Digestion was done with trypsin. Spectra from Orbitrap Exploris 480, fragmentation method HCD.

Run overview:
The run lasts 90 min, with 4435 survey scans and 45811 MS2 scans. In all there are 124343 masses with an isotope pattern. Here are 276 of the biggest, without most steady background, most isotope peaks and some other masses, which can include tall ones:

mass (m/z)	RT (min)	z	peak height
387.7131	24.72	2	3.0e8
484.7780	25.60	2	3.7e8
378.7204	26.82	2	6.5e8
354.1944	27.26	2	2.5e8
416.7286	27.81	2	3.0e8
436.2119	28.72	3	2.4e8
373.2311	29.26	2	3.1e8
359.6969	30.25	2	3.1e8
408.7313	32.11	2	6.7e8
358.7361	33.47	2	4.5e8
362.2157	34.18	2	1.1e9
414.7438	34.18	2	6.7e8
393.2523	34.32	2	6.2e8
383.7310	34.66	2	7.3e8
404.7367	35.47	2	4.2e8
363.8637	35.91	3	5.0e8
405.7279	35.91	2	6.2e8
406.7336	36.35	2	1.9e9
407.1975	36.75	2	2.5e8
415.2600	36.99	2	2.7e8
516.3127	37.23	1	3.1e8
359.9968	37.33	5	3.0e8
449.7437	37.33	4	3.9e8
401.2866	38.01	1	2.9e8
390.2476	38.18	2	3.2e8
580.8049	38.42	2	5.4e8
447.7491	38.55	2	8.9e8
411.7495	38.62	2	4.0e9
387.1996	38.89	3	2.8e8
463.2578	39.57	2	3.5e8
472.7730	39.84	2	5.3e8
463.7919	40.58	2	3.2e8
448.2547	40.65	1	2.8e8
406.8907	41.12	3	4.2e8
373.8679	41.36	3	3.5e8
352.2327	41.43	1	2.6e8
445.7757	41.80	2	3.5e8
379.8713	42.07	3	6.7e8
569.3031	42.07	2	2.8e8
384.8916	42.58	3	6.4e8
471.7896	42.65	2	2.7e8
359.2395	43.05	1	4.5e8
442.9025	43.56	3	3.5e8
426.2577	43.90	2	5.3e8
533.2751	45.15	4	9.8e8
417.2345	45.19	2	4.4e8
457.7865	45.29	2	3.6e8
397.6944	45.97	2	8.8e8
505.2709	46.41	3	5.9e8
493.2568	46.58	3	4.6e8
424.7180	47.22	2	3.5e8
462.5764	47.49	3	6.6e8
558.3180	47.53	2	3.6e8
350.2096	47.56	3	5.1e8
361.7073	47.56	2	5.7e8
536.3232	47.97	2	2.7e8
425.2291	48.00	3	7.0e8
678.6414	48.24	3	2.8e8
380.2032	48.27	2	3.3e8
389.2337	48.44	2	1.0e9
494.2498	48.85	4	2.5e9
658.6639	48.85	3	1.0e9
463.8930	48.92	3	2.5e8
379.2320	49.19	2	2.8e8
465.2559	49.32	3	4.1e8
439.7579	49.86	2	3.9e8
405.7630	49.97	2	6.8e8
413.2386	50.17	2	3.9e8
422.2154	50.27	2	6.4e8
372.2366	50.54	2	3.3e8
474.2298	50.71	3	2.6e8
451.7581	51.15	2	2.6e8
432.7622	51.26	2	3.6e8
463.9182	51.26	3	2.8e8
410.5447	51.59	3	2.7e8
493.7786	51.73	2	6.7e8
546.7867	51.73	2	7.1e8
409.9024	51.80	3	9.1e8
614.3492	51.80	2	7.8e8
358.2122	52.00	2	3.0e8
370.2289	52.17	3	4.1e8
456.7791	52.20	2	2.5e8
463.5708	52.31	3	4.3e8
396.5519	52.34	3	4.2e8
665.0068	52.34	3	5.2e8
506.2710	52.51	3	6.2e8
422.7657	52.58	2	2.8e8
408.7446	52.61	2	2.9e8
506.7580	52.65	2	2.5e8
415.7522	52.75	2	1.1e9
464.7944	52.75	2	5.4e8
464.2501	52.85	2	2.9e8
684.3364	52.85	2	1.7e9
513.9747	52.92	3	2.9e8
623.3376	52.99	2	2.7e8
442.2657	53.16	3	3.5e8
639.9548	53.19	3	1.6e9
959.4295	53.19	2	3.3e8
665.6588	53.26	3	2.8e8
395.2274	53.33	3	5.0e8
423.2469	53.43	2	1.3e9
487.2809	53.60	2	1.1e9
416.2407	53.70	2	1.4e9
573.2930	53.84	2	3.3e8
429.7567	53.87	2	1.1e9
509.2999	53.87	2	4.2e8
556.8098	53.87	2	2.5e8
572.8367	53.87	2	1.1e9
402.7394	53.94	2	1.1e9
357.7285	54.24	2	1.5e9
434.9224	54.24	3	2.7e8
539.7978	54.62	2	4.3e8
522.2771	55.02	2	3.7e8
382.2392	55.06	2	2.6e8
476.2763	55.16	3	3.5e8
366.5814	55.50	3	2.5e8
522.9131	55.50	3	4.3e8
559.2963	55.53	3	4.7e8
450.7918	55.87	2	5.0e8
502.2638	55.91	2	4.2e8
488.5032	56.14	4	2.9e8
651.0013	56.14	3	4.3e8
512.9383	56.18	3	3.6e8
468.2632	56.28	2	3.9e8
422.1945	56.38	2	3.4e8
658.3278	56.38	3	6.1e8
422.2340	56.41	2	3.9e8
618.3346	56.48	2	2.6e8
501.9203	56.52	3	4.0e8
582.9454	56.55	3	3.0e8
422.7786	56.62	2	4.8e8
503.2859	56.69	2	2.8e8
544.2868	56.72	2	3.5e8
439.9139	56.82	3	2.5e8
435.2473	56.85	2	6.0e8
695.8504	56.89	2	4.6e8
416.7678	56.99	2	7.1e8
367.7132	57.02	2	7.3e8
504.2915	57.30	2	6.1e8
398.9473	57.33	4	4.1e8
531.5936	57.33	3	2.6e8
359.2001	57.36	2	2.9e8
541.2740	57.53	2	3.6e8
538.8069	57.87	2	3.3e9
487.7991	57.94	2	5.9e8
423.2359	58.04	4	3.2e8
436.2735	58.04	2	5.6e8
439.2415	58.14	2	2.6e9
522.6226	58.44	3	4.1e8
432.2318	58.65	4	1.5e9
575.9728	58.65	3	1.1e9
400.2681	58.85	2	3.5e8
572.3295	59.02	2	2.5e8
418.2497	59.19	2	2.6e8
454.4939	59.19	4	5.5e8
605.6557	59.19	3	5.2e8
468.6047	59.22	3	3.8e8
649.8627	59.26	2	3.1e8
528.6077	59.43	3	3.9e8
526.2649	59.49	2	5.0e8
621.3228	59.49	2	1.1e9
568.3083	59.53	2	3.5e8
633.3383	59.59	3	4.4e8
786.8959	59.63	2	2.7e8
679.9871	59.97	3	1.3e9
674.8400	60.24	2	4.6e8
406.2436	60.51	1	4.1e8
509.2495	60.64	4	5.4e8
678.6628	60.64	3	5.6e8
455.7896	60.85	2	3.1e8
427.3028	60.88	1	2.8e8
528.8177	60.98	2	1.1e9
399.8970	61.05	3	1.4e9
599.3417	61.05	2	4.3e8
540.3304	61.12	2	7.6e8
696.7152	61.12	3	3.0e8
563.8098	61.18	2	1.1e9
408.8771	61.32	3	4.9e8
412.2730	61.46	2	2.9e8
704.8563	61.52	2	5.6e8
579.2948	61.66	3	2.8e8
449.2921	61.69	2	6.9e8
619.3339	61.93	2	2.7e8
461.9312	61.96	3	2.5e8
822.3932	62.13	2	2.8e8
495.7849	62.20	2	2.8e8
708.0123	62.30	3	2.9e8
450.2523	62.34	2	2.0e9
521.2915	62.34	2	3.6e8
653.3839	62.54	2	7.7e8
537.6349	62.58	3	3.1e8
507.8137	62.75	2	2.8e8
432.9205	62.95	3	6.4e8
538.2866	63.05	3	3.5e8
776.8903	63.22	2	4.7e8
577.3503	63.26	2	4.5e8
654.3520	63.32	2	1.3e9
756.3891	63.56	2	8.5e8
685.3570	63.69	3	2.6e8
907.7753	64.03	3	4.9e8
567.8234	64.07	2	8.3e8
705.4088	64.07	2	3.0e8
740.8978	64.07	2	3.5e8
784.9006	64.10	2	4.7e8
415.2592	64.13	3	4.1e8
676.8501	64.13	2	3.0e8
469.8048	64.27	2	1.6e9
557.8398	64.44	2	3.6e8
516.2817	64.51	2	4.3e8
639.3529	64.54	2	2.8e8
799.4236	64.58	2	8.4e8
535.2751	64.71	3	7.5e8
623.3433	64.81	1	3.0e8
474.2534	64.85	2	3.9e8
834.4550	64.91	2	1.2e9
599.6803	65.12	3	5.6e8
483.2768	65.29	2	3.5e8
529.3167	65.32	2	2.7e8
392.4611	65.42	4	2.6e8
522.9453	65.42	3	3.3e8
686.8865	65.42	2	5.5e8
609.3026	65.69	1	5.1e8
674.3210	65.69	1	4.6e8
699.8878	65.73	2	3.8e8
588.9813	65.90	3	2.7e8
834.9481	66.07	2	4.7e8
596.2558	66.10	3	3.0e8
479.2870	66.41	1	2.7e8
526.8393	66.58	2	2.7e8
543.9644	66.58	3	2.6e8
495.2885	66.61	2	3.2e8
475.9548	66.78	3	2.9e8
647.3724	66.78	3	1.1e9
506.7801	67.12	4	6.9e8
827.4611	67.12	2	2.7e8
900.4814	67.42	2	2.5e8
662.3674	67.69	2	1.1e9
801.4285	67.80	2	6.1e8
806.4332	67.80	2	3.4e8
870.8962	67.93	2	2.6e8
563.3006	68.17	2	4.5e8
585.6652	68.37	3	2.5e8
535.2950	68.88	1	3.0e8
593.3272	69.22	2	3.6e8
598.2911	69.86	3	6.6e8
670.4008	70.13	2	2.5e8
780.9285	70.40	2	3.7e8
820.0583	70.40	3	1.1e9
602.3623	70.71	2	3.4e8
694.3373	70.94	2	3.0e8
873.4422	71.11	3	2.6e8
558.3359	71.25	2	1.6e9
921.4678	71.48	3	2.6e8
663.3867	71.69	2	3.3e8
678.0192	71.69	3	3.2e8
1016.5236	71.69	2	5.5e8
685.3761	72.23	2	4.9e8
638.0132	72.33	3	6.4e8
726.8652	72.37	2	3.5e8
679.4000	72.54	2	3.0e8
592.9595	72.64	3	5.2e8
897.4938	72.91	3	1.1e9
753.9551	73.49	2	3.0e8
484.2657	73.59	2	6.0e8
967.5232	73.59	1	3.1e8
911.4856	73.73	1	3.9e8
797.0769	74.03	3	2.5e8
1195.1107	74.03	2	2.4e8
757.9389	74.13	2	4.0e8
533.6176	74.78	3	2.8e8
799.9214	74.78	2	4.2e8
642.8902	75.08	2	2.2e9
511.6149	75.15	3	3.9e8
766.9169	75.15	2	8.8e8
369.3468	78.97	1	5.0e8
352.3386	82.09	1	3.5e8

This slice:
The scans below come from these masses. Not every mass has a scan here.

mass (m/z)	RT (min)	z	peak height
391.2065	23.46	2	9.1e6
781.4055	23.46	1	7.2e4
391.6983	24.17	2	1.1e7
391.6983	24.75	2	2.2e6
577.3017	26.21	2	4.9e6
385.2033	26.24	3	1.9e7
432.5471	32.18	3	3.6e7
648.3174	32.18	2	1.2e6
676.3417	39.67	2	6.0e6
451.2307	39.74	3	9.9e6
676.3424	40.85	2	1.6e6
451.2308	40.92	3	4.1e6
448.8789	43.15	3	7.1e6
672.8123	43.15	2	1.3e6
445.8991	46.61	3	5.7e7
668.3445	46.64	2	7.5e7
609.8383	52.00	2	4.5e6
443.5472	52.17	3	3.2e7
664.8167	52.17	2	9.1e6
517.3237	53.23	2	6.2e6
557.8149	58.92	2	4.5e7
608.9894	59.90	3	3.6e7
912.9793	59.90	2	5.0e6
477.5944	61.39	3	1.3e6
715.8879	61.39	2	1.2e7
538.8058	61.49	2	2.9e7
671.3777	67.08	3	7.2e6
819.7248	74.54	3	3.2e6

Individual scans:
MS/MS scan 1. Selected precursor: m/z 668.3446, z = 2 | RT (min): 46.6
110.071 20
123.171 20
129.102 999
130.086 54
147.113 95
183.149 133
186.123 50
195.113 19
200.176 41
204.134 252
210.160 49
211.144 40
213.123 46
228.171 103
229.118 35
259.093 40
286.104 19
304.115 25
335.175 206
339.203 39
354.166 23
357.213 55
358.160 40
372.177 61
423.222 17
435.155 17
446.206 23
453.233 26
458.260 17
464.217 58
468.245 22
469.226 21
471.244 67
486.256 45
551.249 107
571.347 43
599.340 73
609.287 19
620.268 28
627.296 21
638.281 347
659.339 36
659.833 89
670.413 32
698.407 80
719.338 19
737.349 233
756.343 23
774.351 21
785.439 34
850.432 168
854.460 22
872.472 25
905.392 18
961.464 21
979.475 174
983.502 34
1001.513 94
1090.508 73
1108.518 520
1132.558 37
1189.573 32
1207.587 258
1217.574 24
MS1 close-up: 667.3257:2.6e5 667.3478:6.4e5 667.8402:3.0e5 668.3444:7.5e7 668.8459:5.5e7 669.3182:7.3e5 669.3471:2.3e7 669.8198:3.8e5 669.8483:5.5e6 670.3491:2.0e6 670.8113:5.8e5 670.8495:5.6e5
Proposed peptide: KVEELVSSEMGK (high)
Annotated peaks:
129.102 → y1-H2O+
130.086 → y1-NH3+
147.113 → y1+
186.123 → y2-H2O+
200.176 → a2+
204.134 → y2+
210.160 → b2-H2O+
211.144 → b2-NH3+
228.171 → b2+
229.118 → int VE
259.093 → int EE
286.104 → int SSE-H2O
304.115 → int SSE
335.175 → y3+
339.203 → b3-H2O+
354.166 → int EEL-H2O
357.213 → b3+
358.160 → int VEE
372.177 → int EEL
435.155 → int SSEM
446.206 → y4-H2O+
458.260 → a4+
464.217 → y4+
468.245 → b4-H2O+
469.226 → b4-NH3+
471.244 → int VEEL
486.256 → b4+
551.249 → y5+
571.347 → a5+
599.340 → b5+
620.268 → y6-H2O+
638.281 → y6+
659.339 → precursor-H2O++
659.833 → precursor-NH3++
670.413 → a6+
698.407 → b6+
719.338 → y7-H2O+
737.349 → y7+
785.439 → b7+
850.432 → y8+
854.460 → b8-H2O+
872.472 → b8+
961.464 → y9-H2O+
979.475 → y9+
983.502 → b9-H2O+
1001.513 → b9+
1090.508 → y10-H2O+
1108.518 → y10+
1132.558 → b10+
1189.573 → b11+
1207.587 → y11+

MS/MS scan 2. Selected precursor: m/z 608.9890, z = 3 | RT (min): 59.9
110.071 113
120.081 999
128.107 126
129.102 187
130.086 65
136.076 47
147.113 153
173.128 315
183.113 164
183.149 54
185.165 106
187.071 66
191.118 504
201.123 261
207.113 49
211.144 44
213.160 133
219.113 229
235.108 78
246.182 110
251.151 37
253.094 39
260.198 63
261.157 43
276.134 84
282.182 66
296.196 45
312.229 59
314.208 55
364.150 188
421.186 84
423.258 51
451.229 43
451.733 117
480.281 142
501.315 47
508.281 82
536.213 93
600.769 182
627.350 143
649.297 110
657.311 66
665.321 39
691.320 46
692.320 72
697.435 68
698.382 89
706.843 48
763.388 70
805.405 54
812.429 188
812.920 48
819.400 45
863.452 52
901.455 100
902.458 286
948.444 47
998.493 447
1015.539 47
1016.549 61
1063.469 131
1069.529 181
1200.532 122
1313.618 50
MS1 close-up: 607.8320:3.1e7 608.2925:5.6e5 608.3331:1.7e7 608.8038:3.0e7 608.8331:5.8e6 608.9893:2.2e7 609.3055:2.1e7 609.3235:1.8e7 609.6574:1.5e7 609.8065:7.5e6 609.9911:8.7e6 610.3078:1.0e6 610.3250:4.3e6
Proposed peptide: VTVIVLHDEGILDC[+57.0215]NK (high)
Annotated peaks:
110.071 → Imm-H
129.102 → y1-H2O+
130.086 → y1-NH3+
147.113 → y1+
173.128 → a2+
183.113 → b2-H2O+
201.123 → b2+
261.157 → y2+
282.182 → b3-H2O+
296.196 → int TVI-H2O
312.229 → int VIV
314.208 → int TVI
421.186 → y3+
536.213 → y4+
600.769 → y10++
649.297 → y5+
657.311 → y11++
706.843 → y12++
763.388 → y13++
812.920 → y14++
819.400 → y7+
863.452 → y15++
948.444 → y8+
1063.469 → y9+
1200.532 → y10+
1313.618 → y11+

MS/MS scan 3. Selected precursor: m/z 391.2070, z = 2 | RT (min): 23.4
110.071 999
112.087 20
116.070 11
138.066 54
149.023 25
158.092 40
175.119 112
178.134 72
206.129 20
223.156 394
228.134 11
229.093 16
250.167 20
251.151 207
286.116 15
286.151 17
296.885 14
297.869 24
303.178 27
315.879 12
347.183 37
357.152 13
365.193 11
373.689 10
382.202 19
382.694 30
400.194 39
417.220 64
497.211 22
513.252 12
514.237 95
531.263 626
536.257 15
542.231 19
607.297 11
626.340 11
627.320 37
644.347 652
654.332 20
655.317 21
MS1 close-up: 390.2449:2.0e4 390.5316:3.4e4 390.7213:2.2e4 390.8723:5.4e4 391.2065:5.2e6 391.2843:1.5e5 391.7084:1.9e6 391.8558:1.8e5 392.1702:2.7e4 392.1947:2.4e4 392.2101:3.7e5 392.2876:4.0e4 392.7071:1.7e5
Proposed peptide: HLNNGAR (high)
Annotated peaks:
110.071 → Imm-H
112.087 → Imm-R-NH3
158.092 → y1-NH3+
175.119 → y1+
223.156 → a2+
228.134 → int LN
229.093 → int NN
251.151 → b2+
286.116 → int NNG
286.151 → y3-NH3+
303.178 → y3+
347.183 → b3-H2O+
357.152 → int NNGA
365.193 → b3+
382.202 → precursor-H2O++
382.694 → precursor-NH3++
400.194 → y4-NH3+
417.220 → y4+
514.237 → y5-NH3+
531.263 → y5+
536.257 → b5+
607.297 → b6+
627.320 → y6-NH3+
644.347 → y6+

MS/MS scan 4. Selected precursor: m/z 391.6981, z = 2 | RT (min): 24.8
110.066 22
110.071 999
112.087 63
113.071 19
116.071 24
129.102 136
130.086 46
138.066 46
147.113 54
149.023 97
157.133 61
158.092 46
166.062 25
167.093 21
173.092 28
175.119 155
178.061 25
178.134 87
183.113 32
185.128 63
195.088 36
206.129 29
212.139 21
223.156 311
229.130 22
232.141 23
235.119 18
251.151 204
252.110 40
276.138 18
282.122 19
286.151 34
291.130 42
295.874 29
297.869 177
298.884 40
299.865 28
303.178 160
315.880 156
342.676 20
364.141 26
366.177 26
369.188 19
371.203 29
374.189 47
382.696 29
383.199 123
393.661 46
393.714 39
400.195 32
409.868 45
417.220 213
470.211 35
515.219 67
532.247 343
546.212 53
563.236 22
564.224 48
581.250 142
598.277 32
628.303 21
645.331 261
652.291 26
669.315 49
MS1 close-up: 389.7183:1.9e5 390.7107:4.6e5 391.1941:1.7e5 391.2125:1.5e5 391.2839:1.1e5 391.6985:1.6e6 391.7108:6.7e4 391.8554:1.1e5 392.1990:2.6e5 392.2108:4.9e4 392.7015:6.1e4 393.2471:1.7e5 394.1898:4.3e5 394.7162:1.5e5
Against scan 3, the neutral mass is about 0.98 Da heavier. The peaks in common include that scan's b2+, y1+, y3+ and y4+. Moved by the same mass: that scan's b3+ to 366.177, y5+ to 532.247, y6+ to 645.331.
Proposed peptide: HLN[+0.9840]NGAR (fairly high)
Annotated peaks:
110.071 → Imm-H
112.087 → Imm-R-NH3
158.092 → y1-NH3+
175.119 → y1+
223.156 → a2+
229.130 → y2-NH3+
251.151 → b2+
286.151 → y3-NH3+
303.178 → y3+
366.177 → b3+
382.696 → precursor-H2O++
400.195 → y4-NH3+
417.220 → y4+
515.219 → y5-NH3+
532.247 → y5+
628.303 → y6-NH3+
645.331 → y6+

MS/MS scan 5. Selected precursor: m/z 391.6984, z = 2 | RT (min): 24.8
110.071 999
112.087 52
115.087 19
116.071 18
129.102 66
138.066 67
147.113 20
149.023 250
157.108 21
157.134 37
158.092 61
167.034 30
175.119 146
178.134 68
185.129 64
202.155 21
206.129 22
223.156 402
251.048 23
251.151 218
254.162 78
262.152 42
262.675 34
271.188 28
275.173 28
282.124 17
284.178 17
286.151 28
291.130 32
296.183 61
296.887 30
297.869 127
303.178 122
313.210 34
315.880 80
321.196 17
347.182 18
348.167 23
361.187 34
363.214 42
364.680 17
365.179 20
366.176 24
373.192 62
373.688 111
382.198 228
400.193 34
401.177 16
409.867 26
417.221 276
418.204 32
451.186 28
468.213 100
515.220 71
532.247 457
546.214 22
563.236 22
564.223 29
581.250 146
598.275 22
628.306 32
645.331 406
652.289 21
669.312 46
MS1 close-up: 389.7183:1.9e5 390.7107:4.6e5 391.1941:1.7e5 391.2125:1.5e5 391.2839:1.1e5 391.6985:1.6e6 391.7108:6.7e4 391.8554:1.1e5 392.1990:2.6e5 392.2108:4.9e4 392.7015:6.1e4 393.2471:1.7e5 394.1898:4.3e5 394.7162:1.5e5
Same precursor as scan 4 and at about the same time. A modification may sit on another residue here, which would move the fragments between the two sites. The peaks in common include that scan's b2+, y1+, y3+, y5+ and y6+.
Proposed peptide: HLNN[+0.9840]GAR (medium); alternatively HLN[+0.9840]NGAR (very low)
Annotated peaks for the first candidate:
110.071 → Imm-H
112.087 → Imm-R-NH3
157.108 → y1-H2O+
158.092 → y1-NH3+
175.119 → y1+
223.156 → a2+
251.151 → b2+
286.151 → y3-NH3+
303.178 → y3+
347.182 → b3-H2O+
348.167 → b3-NH3+
400.193 → y4-H2O+
401.177 → y4-NH3+
418.204 → y4+
515.220 → y5-NH3+
532.247 → y5+
628.306 → y6-NH3+
645.331 → y6+

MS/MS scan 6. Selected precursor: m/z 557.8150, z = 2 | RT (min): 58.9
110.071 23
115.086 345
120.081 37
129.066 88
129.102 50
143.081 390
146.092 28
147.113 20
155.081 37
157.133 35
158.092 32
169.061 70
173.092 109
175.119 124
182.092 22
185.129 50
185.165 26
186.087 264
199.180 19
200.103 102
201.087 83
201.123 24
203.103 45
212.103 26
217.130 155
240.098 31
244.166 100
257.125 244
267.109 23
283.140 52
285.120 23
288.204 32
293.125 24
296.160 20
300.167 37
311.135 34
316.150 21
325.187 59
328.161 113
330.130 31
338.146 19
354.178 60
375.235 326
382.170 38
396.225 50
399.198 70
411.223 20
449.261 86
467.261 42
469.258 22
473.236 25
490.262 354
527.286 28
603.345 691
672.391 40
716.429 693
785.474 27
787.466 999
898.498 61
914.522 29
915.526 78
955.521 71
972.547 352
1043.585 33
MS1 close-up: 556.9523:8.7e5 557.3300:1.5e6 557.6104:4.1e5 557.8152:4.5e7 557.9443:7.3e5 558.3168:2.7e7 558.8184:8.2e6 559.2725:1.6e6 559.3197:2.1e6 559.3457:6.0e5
Proposed peptide: AAGQALLDSLR (high)
Annotated peaks:
115.086 → a2+
129.066 → int AG
143.081 → b2+
157.133 → int AL-CO
158.092 → y1-NH3+
175.119 → y1+
182.092 → b3-H2O+
185.129 → int AL
186.087 → int GQ
200.103 → b3+
201.123 → int SL
257.125 → int AGQ
288.204 → y2+
300.167 → a4+
311.135 → b4-NH3+
316.150 → int LDS
328.161 → b4+
375.235 → y3+
382.170 → b5-NH3+
399.198 → b5+
449.261 → y8-H2O++
473.236 → y4-NH3+
490.262 → y4+
603.345 → y5+
716.429 → y6+
787.466 → y7+
898.498 → y8-NH3+
915.526 → y8+
955.521 → y9-NH3+
972.547 → y9+
1043.585 → y10+

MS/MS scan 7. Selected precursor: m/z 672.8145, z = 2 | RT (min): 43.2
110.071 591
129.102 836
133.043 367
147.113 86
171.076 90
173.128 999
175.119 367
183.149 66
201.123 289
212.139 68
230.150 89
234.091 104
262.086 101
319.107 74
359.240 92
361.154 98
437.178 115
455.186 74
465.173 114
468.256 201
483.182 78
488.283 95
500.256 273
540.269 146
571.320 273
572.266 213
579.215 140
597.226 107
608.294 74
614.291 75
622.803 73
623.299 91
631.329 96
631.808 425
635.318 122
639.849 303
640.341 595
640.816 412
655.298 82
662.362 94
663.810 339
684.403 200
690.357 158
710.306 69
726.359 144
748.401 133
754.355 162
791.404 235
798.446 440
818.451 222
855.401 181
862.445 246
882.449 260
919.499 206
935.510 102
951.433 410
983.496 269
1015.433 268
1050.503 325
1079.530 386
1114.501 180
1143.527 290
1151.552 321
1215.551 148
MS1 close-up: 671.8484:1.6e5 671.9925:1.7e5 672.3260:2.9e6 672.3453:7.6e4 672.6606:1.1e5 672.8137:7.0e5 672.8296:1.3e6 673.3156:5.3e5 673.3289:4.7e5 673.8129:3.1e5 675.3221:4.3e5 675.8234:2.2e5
Proposed peptide: ESEHNIM[+15.9949]EALR (high)
Annotated peaks:
110.071 → Imm-H
175.119 → y1+
359.240 → y3+
455.186 → a4+
465.173 → b4-H2O+
468.256 → y8-CH4SO++
483.182 → b4+
488.283 → y4+
500.256 → y8++
571.320 → y5-CH4SO+
579.215 → b5-H2O+
597.226 → b5+
608.294 → y10++
635.318 → y5+
640.816 → precursor-CH4SO++
663.810 → precursor-H2O++
684.403 → y6-CH4SO+
710.306 → b6+
748.401 → y6+
798.446 → y7-CH4SO+
862.445 → y7+
935.510 → y8-CH4SO+

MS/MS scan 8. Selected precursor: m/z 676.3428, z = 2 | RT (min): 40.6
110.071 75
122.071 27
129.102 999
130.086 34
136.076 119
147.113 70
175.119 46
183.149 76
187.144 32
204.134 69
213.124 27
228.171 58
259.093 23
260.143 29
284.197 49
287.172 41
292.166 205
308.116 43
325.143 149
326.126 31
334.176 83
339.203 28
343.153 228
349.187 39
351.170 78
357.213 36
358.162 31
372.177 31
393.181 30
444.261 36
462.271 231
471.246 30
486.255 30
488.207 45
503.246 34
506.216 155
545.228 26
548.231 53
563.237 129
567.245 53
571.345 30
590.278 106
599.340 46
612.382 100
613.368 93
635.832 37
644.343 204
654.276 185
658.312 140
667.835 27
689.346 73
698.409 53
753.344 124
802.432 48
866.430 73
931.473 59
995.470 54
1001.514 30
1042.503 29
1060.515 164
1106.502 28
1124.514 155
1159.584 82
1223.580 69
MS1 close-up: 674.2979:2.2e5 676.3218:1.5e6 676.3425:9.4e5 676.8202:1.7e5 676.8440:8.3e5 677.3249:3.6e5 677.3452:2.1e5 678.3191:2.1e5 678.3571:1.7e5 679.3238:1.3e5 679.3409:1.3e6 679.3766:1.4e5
Compared with scan 1, this peptide measures about 16.00 Da heavier. Recurring here: that scan's b2+, b3+, b4+, b5+, b6+, b9+, y1+ and y2+. Shifted by that mass: scan 1's y3+ to 351.170, y5+ to 567.245, y6+ to 654.276, y7+ to 753.344, y8+ to 866.430.
Proposed peptide: KVEELVSSEM[+15.9949]GK (high)
Annotated peaks:
129.102 → y1-H2O+
130.086 → y1-NH3+
147.113 → y1+
204.134 → y2+
228.171 → b2+
287.172 → y3-CH4SO+
339.203 → b3-H2O+
351.170 → y3+
357.213 → b3+
358.162 → int VEE
372.177 → int EEL
471.246 → int VEEL
486.255 → b4+
503.246 → y5-CH4SO+
567.245 → y5+
571.345 → a5+
590.278 → y6-CH4SO+
599.340 → b5+
644.343 → precursor-CH4SO++
654.276 → y6+
667.835 → precursor-NH3++
689.346 → y7-CH4SO+
698.409 → b6+
753.344 → y7+
802.432 → y8-CH4SO+
866.430 → y8+
931.473 → y9-CH4SO+
995.470 → y9+
1001.514 → b9+
1060.515 → y10-CH4SO+
1106.502 → y10-H2O+
1124.514 → y10+
1159.584 → y11-CH4SO+
1223.580 → y11+

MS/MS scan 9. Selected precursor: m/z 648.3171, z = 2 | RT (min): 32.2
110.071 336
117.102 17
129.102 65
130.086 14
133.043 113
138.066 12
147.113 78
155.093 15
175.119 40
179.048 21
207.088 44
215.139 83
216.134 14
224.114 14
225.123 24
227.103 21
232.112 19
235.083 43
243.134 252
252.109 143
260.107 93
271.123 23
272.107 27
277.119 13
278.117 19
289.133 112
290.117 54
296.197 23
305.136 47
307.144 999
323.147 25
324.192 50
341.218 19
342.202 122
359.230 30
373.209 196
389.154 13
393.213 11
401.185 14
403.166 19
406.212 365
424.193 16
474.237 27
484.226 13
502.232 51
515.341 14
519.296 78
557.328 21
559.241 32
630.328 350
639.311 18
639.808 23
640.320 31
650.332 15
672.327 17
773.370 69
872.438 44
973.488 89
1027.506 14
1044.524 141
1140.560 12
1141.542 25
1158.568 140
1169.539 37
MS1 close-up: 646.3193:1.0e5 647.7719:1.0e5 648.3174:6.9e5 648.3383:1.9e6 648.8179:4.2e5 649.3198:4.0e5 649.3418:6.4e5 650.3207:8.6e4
Proposed peptide: HNATVTIC[+57.0215]HSR (high)
Annotated peaks:
110.071 → Imm-H
133.043 → Imm-C(cam)
175.119 → y1+
224.114 → a2+
235.083 → b2-NH3+
252.109 → b2+
305.136 → b3-H2O+
323.147 → b3+
373.209 → int ATVT
424.193 → b4+
474.237 → int VTIC[+57.0215]
559.241 → y4+
639.311 → precursor-H2O++
639.808 → precursor-NH3++
672.327 → y5+
773.370 → y6+
872.438 → y7+
973.488 → y8+
1027.506 → y9-NH3+
1044.524 → y9+
1140.560 → y10-H2O+
1141.542 → y10-NH3+
1158.568 → y10+

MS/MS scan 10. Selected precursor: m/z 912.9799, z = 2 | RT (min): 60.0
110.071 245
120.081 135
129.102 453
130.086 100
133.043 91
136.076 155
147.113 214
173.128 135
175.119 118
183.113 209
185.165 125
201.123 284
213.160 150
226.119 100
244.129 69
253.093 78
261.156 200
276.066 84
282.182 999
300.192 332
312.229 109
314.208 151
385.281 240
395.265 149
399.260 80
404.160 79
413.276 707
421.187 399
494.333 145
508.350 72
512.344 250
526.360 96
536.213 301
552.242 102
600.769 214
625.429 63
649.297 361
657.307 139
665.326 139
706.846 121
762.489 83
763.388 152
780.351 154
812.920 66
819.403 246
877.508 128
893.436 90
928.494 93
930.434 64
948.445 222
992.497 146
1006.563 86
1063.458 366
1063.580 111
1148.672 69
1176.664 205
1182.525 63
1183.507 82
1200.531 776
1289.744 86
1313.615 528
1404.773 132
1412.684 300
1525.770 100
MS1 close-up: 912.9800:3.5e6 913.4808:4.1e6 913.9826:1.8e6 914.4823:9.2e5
Same neutral mass as scan 2, at another charge and at about the same time. Recurring here: scan 2's y8+, y10+, y10++, y11+, y11++, y12++, y13++ and y14++.
Proposed peptide: VTVIVLHDEGILDC[+57.0215]NK (high)
Annotated peaks:
110.071 → Imm-H
129.102 → y1-H2O+
130.086 → y1-NH3+
133.043 → Imm-C(cam)
147.113 → y1+
173.128 → a2+
183.113 → b2-H2O+
185.165 → int VI-CO
201.123 → b2+
213.160 → int VI
244.129 → y2-NH3+
253.093 → int HD
261.156 → y2+
276.066 → int DC[+57.0215]
282.182 → b3-H2O+
300.192 → b3+
312.229 → int VIV
314.208 → int TVI
385.281 → a4+
395.265 → b4-H2O+
404.160 → y3-NH3+
413.276 → b4+
421.187 → y3+
494.333 → b5-H2O+
512.344 → b5+
536.213 → y4+
600.769 → y10++
625.429 → b6+
649.297 → y5+
657.307 → y11++
706.846 → y12++
762.489 → b7+
763.388 → y13++
812.920 → y14++
819.403 → y7+
877.508 → b8+
930.434 → y8-H2O+
948.445 → y8+
1006.563 → b9+
1063.580 → b10+
1148.672 → a11+
1176.664 → b11+
1182.525 → y10-H2O+
1183.507 → y10-NH3+
1200.531 → y10+
1289.744 → b12+
1313.615 → y11+
1404.773 → b13+
1412.684 → y12+
1525.770 → y13+

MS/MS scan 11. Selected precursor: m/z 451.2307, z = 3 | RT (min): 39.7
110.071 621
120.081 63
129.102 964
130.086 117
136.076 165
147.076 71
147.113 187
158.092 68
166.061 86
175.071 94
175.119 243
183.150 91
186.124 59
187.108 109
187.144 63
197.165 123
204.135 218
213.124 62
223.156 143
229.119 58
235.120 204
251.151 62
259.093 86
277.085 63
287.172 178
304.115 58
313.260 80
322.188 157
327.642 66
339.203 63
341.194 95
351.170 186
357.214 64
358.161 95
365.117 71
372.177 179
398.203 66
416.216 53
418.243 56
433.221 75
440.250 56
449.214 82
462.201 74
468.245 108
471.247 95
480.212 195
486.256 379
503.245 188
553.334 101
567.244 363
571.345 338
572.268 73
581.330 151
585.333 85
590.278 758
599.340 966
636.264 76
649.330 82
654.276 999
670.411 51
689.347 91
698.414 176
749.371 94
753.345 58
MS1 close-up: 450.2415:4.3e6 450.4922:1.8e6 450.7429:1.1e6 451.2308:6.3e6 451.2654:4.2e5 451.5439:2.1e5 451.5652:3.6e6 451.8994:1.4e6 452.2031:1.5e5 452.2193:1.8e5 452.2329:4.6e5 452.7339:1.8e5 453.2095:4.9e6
Same neutral mass as scan 8, in a different charge state. The peaks in common include that scan's b5+, b6+, y1+, y2+, y3+, y5+, y6+ and y7+.
Proposed peptide: KVEELVSSEM[+15.9949]GK (high)
Annotated peaks:
129.102 → y1-H2O+
130.086 → y1-NH3+
147.076 → int SS-CO
147.113 → y1+
175.071 → int SS
186.124 → y2-H2O+
187.108 → y2-NH3+
204.135 → y2+
229.119 → int VE
235.120 → b4-NH3++
259.093 → int EE
277.085 → int EM[+15.9949]
287.172 → y3-CH4SO+
304.115 → int SSE
327.642 → y6++
339.203 → b3-H2O+
341.194 → b6-NH3++
351.170 → y3+
357.214 → b3+
358.161 → int VEE
372.177 → int EEL
416.216 → y4-CH4SO+
462.201 → y4-H2O+
468.245 → b4-H2O+
471.247 → int VEEL
480.212 → y4+
486.256 → b4+
503.245 → y5-CH4SO+
567.244 → y5+
571.345 → a5+
581.330 → b5-H2O+
590.278 → y6-CH4SO+
599.340 → b5+
636.264 → y6-H2O+
654.276 → y6+
670.411 → a6+
689.347 → y7-CH4SO+
698.414 → b6+
753.345 → y7+

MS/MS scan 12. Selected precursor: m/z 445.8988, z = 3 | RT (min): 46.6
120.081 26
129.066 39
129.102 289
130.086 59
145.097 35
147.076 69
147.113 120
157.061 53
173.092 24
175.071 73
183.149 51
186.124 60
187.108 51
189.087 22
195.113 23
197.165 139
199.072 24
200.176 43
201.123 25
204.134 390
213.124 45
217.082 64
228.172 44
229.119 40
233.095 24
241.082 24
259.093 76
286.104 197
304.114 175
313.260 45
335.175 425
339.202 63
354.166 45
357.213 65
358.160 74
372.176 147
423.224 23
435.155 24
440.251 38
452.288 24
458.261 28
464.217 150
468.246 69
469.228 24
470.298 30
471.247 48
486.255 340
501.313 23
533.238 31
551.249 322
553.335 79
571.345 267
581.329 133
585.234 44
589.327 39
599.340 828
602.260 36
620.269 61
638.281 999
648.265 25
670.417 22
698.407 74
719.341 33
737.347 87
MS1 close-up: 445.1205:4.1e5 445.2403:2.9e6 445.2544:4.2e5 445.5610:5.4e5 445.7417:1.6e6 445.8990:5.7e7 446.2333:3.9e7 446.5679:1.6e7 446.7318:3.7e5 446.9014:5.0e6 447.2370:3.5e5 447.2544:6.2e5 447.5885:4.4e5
The same neutral mass as scan 1, at another charge and at about the same time. The peaks in common include that scan's b6+, y1+, y2+, y3+, y4+, y5+, y6+ and y7+.
Proposed peptide: KVEELVSSEMGK (high)
Annotated peaks:
129.102 → y1-H2O+
130.086 → y1-NH3+
147.076 → int SS-CO
147.113 → y1+
157.061 → int SS-H2O
175.071 → int SS
186.124 → y2-H2O+
187.108 → y2-NH3+
189.087 → int SE-CO
199.072 → int SE-H2O
200.176 → a2+
201.123 → int VE-CO
204.134 → y2+
217.082 → int SE
228.172 → b2+
229.119 → int VE
241.082 → int EE-H2O
259.093 → int EE
286.104 → int SSE-H2O
304.114 → int SSE
335.175 → y3+
339.202 → b3-H2O+
354.166 → int EEL-H2O
357.213 → b3+
358.160 → int VEE
372.176 → int EEL
435.155 → int SSEM
458.261 → a4+
464.217 → y4+
468.246 → b4-H2O+
469.228 → b4-NH3+
471.247 → int VEEL
486.255 → b4+
533.238 → y5-H2O+
551.249 → y5+
571.345 → a5+
581.329 → b5-H2O+
599.340 → b5+
620.269 → y6-H2O+
638.281 → y6+
670.417 → a6+
698.407 → b6+
719.341 → y7-H2O+
737.347 → y7+

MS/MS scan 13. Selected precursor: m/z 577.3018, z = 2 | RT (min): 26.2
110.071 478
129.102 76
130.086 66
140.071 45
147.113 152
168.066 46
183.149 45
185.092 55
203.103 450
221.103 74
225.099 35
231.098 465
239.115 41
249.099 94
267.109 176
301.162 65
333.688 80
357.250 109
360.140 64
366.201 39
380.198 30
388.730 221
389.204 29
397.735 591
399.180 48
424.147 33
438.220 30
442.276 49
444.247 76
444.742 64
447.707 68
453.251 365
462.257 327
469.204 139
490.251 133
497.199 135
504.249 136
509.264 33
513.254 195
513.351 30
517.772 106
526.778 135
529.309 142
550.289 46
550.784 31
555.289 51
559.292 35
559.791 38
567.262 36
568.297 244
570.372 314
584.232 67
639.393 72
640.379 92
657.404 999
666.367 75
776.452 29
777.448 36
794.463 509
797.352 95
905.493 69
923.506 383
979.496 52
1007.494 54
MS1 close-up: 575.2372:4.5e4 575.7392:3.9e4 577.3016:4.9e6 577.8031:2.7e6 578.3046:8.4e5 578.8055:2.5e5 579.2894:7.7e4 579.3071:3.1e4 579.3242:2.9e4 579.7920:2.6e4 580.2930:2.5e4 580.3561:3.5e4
Proposed peptide: TEEHSGRPIK (high)
Annotated peaks:
110.071 → Imm-H
129.102 → y1-H2O+
130.086 → y1-NH3+
147.113 → y1+
203.103 → a2+
225.099 → int HS
231.098 → b2+
239.115 → int EH-CO
249.099 → int EH-H2O
267.109 → int EH
301.162 → int SGR
357.250 → y3+
360.140 → b3+
388.730 → y7-H2O++
397.735 → y7++
399.180 → b7++
438.220 → int HSGR
447.707 → b8++
453.251 → y8-H2O++
462.257 → y8++
469.204 → a4+
497.199 → b4+
504.249 → b9++
513.351 → y4+
517.772 → y9-H2O++
526.778 → y9++
568.297 → precursor-H2O++
570.372 → y5+
584.232 → b5+
639.393 → y6-H2O+
640.379 → y6-NH3+
657.404 → y6+
776.452 → y7-H2O+
794.463 → y7+
797.352 → b7+
905.493 → y8-H2O+
923.506 → y8+
979.496 → a9+
1007.494 → b9+

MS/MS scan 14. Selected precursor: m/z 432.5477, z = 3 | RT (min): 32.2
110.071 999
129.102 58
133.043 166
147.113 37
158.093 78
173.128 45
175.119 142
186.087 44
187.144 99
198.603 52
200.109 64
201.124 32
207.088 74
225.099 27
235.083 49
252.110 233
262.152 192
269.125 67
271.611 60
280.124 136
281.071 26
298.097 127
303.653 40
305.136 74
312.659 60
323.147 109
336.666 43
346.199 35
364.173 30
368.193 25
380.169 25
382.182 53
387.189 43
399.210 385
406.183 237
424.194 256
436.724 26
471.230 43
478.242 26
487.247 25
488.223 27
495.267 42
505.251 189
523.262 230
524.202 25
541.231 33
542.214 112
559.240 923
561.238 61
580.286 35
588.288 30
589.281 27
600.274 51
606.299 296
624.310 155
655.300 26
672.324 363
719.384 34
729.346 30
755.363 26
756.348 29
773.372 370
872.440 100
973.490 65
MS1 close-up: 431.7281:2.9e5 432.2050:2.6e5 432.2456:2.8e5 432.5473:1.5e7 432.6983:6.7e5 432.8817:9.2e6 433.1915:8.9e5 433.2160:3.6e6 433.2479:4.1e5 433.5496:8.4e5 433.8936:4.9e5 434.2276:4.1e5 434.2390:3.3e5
The same neutral mass as scan 9, at another charge and at about the same time. Shared peaks include that scan's b3+, b4+, y1+, y4+, y5+, y6+, y7+ and y8+.
Proposed peptide: HNATVTIC[+57.0215]HSR (high)
Annotated peaks:
110.071 → Imm-H
133.043 → Imm-C(cam)
158.093 → y1-NH3+
173.128 → int TV-CO
175.119 → y1+
186.087 → int NA
200.109 → y3++
201.124 → int TV
207.088 → int HS-H2O
225.099 → int HS
235.083 → b2-NH3+
252.110 → b2+
262.152 → y2+
271.611 → y4-NH3++
280.124 → y4++
298.097 → int C[+57.0215]H
303.653 → b6-H2O++
305.136 → b3-H2O+
312.659 → b6++
323.147 → b3+
336.666 → y5++
382.182 → y3-NH3+
387.189 → y6++
399.210 → y3+
406.183 → b4-H2O+
424.194 → b4+
436.724 → y7++
478.242 → y8-H2O++
487.247 → y8++
495.267 → a5+
505.251 → b5-H2O+
523.262 → b5+
541.231 → y4-H2O+
542.214 → y4-NH3+
559.240 → y4+
606.299 → b6-H2O+
624.310 → b6+
655.300 → y5-NH3+
672.324 → y5+
719.384 → b7-H2O+
755.363 → y6-H2O+
756.348 → y6-NH3+
773.372 → y6+
872.440 → y7+
973.490 → y8+

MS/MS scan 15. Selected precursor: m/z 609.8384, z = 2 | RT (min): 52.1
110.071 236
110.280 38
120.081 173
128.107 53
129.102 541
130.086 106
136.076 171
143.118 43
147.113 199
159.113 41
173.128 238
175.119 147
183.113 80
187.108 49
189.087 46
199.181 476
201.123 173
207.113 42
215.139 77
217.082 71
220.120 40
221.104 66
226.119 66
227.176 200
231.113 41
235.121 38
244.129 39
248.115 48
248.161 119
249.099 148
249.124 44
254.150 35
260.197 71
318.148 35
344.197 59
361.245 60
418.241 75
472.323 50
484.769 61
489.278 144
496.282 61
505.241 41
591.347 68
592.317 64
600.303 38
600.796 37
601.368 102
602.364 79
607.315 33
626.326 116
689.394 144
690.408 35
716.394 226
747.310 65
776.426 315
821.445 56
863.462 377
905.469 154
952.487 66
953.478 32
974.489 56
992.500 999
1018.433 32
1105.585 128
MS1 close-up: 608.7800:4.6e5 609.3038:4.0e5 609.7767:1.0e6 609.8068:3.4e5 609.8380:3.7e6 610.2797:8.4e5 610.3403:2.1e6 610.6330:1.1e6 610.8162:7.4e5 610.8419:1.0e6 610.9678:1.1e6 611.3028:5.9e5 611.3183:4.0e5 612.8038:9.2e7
Proposed peptide: ILSESSIASGVR (high)
Annotated peaks:
175.119 → y1+
199.181 → a2+
226.119 → int SGV-H2O
227.176 → b2+
244.129 → int SGV
418.241 → y4+
489.278 → y5+
602.364 → y6+
689.394 → y7+
776.426 → y8+
905.469 → y9+
974.489 → y10-H2O+
992.500 → y10+
1105.585 → y11+

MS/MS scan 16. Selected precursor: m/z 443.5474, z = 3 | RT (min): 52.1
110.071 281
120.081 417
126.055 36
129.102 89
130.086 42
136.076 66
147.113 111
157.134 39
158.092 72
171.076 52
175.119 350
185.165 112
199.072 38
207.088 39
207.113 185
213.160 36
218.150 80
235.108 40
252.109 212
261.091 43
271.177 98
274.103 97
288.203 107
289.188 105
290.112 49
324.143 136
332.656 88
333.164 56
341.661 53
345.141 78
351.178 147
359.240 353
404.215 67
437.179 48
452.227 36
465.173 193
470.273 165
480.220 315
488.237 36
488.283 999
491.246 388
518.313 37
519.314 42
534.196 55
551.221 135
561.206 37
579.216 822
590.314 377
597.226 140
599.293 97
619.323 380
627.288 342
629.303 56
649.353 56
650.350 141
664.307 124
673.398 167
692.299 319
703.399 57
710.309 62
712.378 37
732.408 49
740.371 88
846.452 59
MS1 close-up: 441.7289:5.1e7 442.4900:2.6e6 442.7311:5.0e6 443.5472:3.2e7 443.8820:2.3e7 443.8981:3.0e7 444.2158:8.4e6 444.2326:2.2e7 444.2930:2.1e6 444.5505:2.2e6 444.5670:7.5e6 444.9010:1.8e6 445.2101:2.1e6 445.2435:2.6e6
Against scan 7, the neutral mass is about 15.99 Da lighter. Recurring here: that scan's b5+, b6+, y1+, y3+ and y4+. Shifted by that mass: scan 7's y5+ to 619.323, y6+ to 732.408, y7+ to 846.452.
Proposed peptide: ESEHNIMEALR (high)
Annotated peaks:
110.071 → Imm-H
158.092 → y1-NH3+
175.119 → y1+
199.072 → b2-H2O+
261.091 → int ME
271.177 → y2-NH3+
288.203 → y2+
290.112 → b5-H2O++
359.240 → y3+
465.173 → b4-H2O+
470.273 → y4-H2O+
488.283 → y4+
579.216 → b5-H2O+
597.226 → b5+
619.323 → y5+
692.299 → b6-H2O+
710.309 → b6+
732.408 → y6+
846.452 → y7+
Probably mixed in: HNVEFLVSDAAK (3+, m/z 443.90): y1+ 147.113, y2+ 218.150, b2+ 252.109, y3+ 289.188, b3+ 351.178, y4+ 404.215, b4+ 480.220, y5+ 491.246, y6+ 590.314, b5+ 627.288, y7+ 703.399, b6+ 740.371

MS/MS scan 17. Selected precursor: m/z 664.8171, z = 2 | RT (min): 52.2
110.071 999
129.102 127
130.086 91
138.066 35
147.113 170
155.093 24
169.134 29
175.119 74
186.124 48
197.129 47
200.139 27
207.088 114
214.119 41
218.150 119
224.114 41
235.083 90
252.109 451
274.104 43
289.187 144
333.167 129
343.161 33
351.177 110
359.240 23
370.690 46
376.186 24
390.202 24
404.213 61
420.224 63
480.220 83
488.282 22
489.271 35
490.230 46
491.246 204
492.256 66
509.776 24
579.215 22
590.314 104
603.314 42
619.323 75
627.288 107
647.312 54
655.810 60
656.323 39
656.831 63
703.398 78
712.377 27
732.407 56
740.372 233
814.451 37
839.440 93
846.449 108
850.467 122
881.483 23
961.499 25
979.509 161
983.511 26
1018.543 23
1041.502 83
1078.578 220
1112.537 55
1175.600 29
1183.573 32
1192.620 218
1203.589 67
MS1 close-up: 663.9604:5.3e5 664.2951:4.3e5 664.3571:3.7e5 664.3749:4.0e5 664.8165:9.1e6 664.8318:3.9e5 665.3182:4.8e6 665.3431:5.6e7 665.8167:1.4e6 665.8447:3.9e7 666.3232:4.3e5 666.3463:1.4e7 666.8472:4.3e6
The same neutral mass as scan 16, in a different charge state and at about the same time. Recurring here: scan 16's y1+, y3+, y4+, y5+, y6+ and y7+.
Proposed peptide: ESEHNIMEALR (high)
Annotated peaks:
110.071 → Imm-H
175.119 → y1+
359.240 → y3+
488.282 → y4+
492.256 → y8++
579.215 → b5-H2O+
619.323 → y5+
655.810 → precursor-H2O++
732.407 → y6+
846.449 → y7+
983.511 → y8+
Probably mixed in: HNVEFLVSDAAK (2+, m/z 665.34): y1+ 147.113, y2+ 218.150, b2+ 252.109, y3+ 289.187, b3+ 351.177, y4+ 404.213, b4+ 480.220, y5+ 491.246, y6+ 590.314, b5+ 627.288, y7+ 703.398, b6+ 740.372, b7+ 839.440, y8+ 850.467, y9+ 979.509, b9+ 1041.502, y10+ 1078.578, b10+ 1112.537, b11+ 1183.573, y11+ 1192.620

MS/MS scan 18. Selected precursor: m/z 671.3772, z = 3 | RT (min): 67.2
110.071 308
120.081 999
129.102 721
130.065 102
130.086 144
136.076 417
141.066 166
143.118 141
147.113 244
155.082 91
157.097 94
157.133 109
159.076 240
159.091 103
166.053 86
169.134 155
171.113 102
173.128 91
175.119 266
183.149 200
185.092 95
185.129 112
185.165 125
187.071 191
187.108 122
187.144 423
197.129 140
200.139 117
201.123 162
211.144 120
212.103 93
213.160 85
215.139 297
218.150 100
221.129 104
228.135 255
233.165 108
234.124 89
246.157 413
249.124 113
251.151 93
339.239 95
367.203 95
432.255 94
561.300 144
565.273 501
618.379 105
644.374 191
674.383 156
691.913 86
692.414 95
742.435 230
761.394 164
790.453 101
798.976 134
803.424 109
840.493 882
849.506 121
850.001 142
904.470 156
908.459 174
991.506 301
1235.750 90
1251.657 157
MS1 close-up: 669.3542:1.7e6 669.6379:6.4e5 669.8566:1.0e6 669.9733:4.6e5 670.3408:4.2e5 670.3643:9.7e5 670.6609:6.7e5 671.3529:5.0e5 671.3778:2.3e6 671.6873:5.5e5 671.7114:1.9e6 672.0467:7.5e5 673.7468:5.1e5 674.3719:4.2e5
Proposed peptide: GEQTLTFGPLKPVGLIDAR (high)
Annotated peaks:
120.081 → Imm-F
159.076 → a2+
175.119 → y1+
187.071 → b2+
246.157 → y2+
339.239 → int PLK
618.379 → y12++
644.374 → y6+
691.913 → y13++
692.414 → y13++ iso1
742.435 → y14++
798.976 → y15++
840.493 → y8+
849.506 → y16++
850.001 → y16++ iso1
1235.750 → y12+

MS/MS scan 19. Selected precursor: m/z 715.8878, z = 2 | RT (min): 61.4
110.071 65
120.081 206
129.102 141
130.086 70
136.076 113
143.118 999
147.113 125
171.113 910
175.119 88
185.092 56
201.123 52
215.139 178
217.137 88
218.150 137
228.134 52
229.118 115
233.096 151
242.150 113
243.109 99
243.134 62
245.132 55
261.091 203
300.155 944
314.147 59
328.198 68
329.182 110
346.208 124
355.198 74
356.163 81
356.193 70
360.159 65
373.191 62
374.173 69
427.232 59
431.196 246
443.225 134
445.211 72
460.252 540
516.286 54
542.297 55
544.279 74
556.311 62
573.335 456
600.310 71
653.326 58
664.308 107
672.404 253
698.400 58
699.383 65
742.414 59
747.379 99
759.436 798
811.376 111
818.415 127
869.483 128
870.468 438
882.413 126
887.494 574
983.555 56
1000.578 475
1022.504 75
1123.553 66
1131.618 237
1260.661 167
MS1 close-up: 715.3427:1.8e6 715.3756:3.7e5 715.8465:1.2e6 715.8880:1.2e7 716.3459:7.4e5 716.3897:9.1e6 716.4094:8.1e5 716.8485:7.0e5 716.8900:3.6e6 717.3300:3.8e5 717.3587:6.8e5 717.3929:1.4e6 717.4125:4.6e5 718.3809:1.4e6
Proposed peptide: AVEMLQSVINQAK (high)
Annotated peaks:
129.102 → y1-H2O+
130.086 → y1-NH3+
143.118 → a2+
147.113 → y1+
171.113 → b2+
201.123 → y2-NH3+
217.137 → int ML-CO
218.150 → y2+
228.134 → int IN
229.118 → int VE
233.096 → int EM-CO
242.150 → int LQ
243.109 → int NQ
245.132 → int ML
261.091 → int EM
300.155 → b3+
314.147 → int NQA
328.198 → y3-H2O+
329.182 → y3-NH3+
346.208 → y3+
356.163 → int EML-H2O
356.193 → int INQ
360.159 → int VEM
373.191 → int MLQ
374.173 → int EML
427.232 → int INQA
431.196 → b4+
443.225 → y4-NH3+
460.252 → y4+
516.286 → a5+
544.279 → b5+
556.311 → y5-NH3+
573.335 → y5+
672.404 → y6+
742.414 → y7-NH3+
759.436 → y7+
869.483 → y8-H2O+
870.468 → y8-NH3+
887.494 → y8+
983.555 → y9-NH3+
1000.578 → y9+
1131.618 → y10+
1260.661 → y11+

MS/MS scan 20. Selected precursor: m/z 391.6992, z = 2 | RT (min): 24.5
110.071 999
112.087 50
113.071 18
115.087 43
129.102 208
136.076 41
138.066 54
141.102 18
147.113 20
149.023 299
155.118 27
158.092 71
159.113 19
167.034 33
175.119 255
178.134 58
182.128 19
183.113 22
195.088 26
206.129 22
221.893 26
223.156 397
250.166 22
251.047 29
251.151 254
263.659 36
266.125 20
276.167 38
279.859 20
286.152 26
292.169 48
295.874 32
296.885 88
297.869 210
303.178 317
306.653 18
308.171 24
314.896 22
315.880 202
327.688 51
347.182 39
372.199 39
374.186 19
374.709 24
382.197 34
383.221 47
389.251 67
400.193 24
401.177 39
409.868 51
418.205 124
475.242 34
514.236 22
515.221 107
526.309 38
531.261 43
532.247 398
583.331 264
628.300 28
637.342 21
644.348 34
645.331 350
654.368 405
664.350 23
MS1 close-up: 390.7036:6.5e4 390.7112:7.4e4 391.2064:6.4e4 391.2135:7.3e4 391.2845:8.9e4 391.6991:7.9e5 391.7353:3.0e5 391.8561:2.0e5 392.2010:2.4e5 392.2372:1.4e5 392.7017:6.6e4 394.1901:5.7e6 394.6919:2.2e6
Same precursor as scan 4 and at about the same time. A modification may sit on another residue here, which would move the fragments between the two sites. The peaks in common include that scan's b2+, y1+, y3+, y5+ and y6+.
Proposed peptide: HLNN[+0.9840]GAR (high)
Annotated peaks:
110.071 → Imm-H
112.087 → Imm-R-NH3
158.092 → y1-NH3+
175.119 → y1+
223.156 → a2+
251.151 → b2+
286.152 → y3-NH3+
303.178 → y3+
347.182 → b3-H2O+
400.193 → y4-H2O+
401.177 → y4-NH3+
418.205 → y4+
515.221 → y5-NH3+
532.247 → y5+
628.300 → y6-NH3+
645.331 → y6+

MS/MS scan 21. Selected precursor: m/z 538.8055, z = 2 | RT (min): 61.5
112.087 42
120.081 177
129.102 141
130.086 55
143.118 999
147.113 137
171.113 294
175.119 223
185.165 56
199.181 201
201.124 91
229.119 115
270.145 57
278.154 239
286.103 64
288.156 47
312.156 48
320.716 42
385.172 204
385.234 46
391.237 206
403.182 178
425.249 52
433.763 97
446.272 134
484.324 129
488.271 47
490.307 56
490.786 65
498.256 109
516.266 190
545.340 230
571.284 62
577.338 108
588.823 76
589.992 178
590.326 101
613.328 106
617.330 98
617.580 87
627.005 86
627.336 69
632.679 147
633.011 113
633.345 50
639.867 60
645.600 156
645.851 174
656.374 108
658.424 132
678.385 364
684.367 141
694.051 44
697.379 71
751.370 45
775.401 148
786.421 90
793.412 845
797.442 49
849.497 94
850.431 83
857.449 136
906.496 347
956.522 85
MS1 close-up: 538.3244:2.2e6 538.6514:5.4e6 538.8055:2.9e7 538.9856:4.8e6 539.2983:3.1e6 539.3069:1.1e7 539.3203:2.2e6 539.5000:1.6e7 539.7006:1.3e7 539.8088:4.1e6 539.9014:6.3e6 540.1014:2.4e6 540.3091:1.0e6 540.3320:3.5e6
Proposed peptide: GLIDTSVIMK (high)
Annotated peaks:
129.102 → y1-H2O+
130.086 → y1-NH3+
143.118 → a2+
147.113 → y1+
171.113 → b2+
201.124 → int ID-CO
229.119 → int ID
270.145 → int TSV-H2O
278.154 → y2+
288.156 → int TSV
391.237 → y3+
403.182 → int DTSV
490.307 → y4+
577.338 → y5+
678.385 → y6+
775.401 → y7-H2O+
793.412 → y7+
906.496 → y8+
Probably mixed in: FGGLKPDAAVIVATVR (3+, m/z 538.65): y1+ 175.119, y4+ 446.272, y5+ 545.340, y6+ 658.424, b9+ 857.449, b10+ 956.522

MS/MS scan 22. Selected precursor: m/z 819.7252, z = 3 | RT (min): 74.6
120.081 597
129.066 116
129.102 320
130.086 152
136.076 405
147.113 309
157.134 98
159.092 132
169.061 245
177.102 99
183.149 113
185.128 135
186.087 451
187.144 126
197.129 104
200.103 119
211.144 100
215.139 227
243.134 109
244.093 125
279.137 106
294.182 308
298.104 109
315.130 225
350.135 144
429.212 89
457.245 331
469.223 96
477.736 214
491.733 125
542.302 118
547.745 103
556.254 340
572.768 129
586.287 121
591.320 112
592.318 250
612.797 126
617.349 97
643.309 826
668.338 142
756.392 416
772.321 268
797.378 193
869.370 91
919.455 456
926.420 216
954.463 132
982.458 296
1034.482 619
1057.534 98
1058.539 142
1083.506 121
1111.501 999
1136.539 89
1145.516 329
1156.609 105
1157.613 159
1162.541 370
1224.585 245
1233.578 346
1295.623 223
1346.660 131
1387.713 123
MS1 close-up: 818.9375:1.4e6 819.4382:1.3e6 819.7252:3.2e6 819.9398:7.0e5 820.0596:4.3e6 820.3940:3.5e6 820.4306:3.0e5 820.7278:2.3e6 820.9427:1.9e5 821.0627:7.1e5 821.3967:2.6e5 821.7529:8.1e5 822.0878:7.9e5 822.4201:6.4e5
Proposed peptide: GQEEGRDPLELAQDYIGEYFK (high)
Annotated peaks:
120.081 → Imm-F
129.102 → y1-H2O+
130.086 → y1-NH3+
136.076 → Imm-Y
147.113 → y1+
157.134 → int LA-CO
169.061 → b2-NH3+
183.149 → int PL-CO
185.128 → int LA
186.087 → b2+
200.103 → int AQ
211.144 → int PL
215.139 → int LE-CO
243.134 → int LE
244.093 → int QD
294.182 → y2+
298.104 → b3-NH3+
315.130 → b3+
350.135 → int GEY
457.245 → y3+
491.733 → b9++
547.745 → b10-NH3++
556.254 → b10++
572.768 → y9-H2O++
586.287 → y4+
612.797 → b11++
643.309 → y5+
756.392 → y6+
772.321 → b7+
869.370 → b8+
919.455 → y7+
954.463 → a9+
982.458 → b9+
1034.482 → y8+
1083.506 → a10+
1111.501 → b10+
1136.539 → y19++
1145.516 → y9-NH3+
1162.541 → y9+
1224.585 → b11+
1233.578 → y10+
1295.623 → b12+
1346.660 → y11+

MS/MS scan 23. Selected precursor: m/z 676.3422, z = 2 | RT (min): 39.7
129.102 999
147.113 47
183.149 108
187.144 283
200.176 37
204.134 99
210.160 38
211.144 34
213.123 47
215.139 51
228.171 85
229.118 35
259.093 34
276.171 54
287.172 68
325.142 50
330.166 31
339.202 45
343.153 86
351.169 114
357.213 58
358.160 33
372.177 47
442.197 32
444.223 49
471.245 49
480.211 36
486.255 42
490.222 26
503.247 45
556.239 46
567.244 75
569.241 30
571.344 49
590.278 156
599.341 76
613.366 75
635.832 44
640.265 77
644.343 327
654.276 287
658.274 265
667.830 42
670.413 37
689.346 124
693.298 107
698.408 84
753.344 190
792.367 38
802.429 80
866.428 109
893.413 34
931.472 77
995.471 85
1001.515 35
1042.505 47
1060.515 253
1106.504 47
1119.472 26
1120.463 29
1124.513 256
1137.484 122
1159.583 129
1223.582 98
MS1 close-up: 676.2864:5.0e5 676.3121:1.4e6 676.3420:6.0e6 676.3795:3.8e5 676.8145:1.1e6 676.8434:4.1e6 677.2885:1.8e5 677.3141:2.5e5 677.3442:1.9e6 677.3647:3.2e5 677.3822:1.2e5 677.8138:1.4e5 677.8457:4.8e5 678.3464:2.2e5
Same neutral mass as scan 11, in a different charge state and at about the same time. Shared peaks include scan 11's b6+, y1+, y2+, y3+, y4+, y5+, y6+ and y7+.
Proposed peptide: KVEELVSSEM[+15.9949]GK (high)
Annotated peaks:
129.102 → y1-H2O+
147.113 → y1+
200.176 → a2+
204.134 → y2+
210.160 → b2-H2O+
211.144 → b2-NH3+
228.171 → b2+
287.172 → y3-CH4SO+
339.202 → b3-H2O+
351.169 → y3+
357.213 → b3+
358.160 → int VEE
372.177 → int EEL
471.245 → int VEEL
480.211 → y4+
486.255 → b4+
503.247 → y5-CH4SO+
567.244 → y5+
571.344 → a5+
590.278 → y6-CH4SO+
599.341 → b5+
644.343 → precursor-CH4SO++
654.276 → y6+
667.830 → precursor-NH3++
670.413 → a6+
689.346 → y7-CH4SO+
698.408 → b6+
753.344 → y7+
802.429 → y8-CH4SO+
866.428 → y8+
931.472 → y9-CH4SO+
995.471 → y9+
1001.515 → b9+
1060.515 → y10-CH4SO+
1106.504 → y10-H2O+
1124.513 → y10+
1159.583 → y11-CH4SO+
1223.582 → y11+

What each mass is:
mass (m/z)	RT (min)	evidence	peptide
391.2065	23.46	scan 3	HLNNGAR
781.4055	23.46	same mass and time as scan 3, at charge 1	HLNNGAR
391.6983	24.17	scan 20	HLNN[+0.9840]GAR
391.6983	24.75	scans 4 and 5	HLN[+0.9840]NGAR
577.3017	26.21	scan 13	TEEHSGRPIK
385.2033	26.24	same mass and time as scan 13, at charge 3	TEEHSGRPIK
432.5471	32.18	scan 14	HNATVTIC[+57.0215]HSR
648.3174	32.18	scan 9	HNATVTIC[+57.0215]HSR
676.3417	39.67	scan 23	KVEELVSSEM[+15.9949]GK
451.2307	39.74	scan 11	KVEELVSSEM[+15.9949]GK
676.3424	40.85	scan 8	KVEELVSSEM[+15.9949]GK
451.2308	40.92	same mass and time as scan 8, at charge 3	KVEELVSSEM[+15.9949]GK
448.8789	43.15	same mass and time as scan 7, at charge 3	ESEHNIM[+15.9949]EALR
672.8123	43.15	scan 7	ESEHNIM[+15.9949]EALR
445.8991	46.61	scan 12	KVEELVSSEMGK
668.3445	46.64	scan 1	KVEELVSSEMGK
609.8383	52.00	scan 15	ILSESSIASGVR
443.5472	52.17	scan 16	ESEHNIMEALR
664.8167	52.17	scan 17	ESEHNIMEALR
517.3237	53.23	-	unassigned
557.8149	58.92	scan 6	AAGQALLDSLR
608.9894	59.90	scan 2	VTVIVLHDEGILDC[+57.0215]NK
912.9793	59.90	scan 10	VTVIVLHDEGILDC[+57.0215]NK
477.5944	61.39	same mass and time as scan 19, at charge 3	AVEMLQSVINQAK
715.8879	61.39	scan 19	AVEMLQSVINQAK
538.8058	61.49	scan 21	GLIDTSVIMK
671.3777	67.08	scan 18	GEQTLTFGPLKPVGLIDAR
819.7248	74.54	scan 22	GQEEGRDPLELAQDYIGEYFK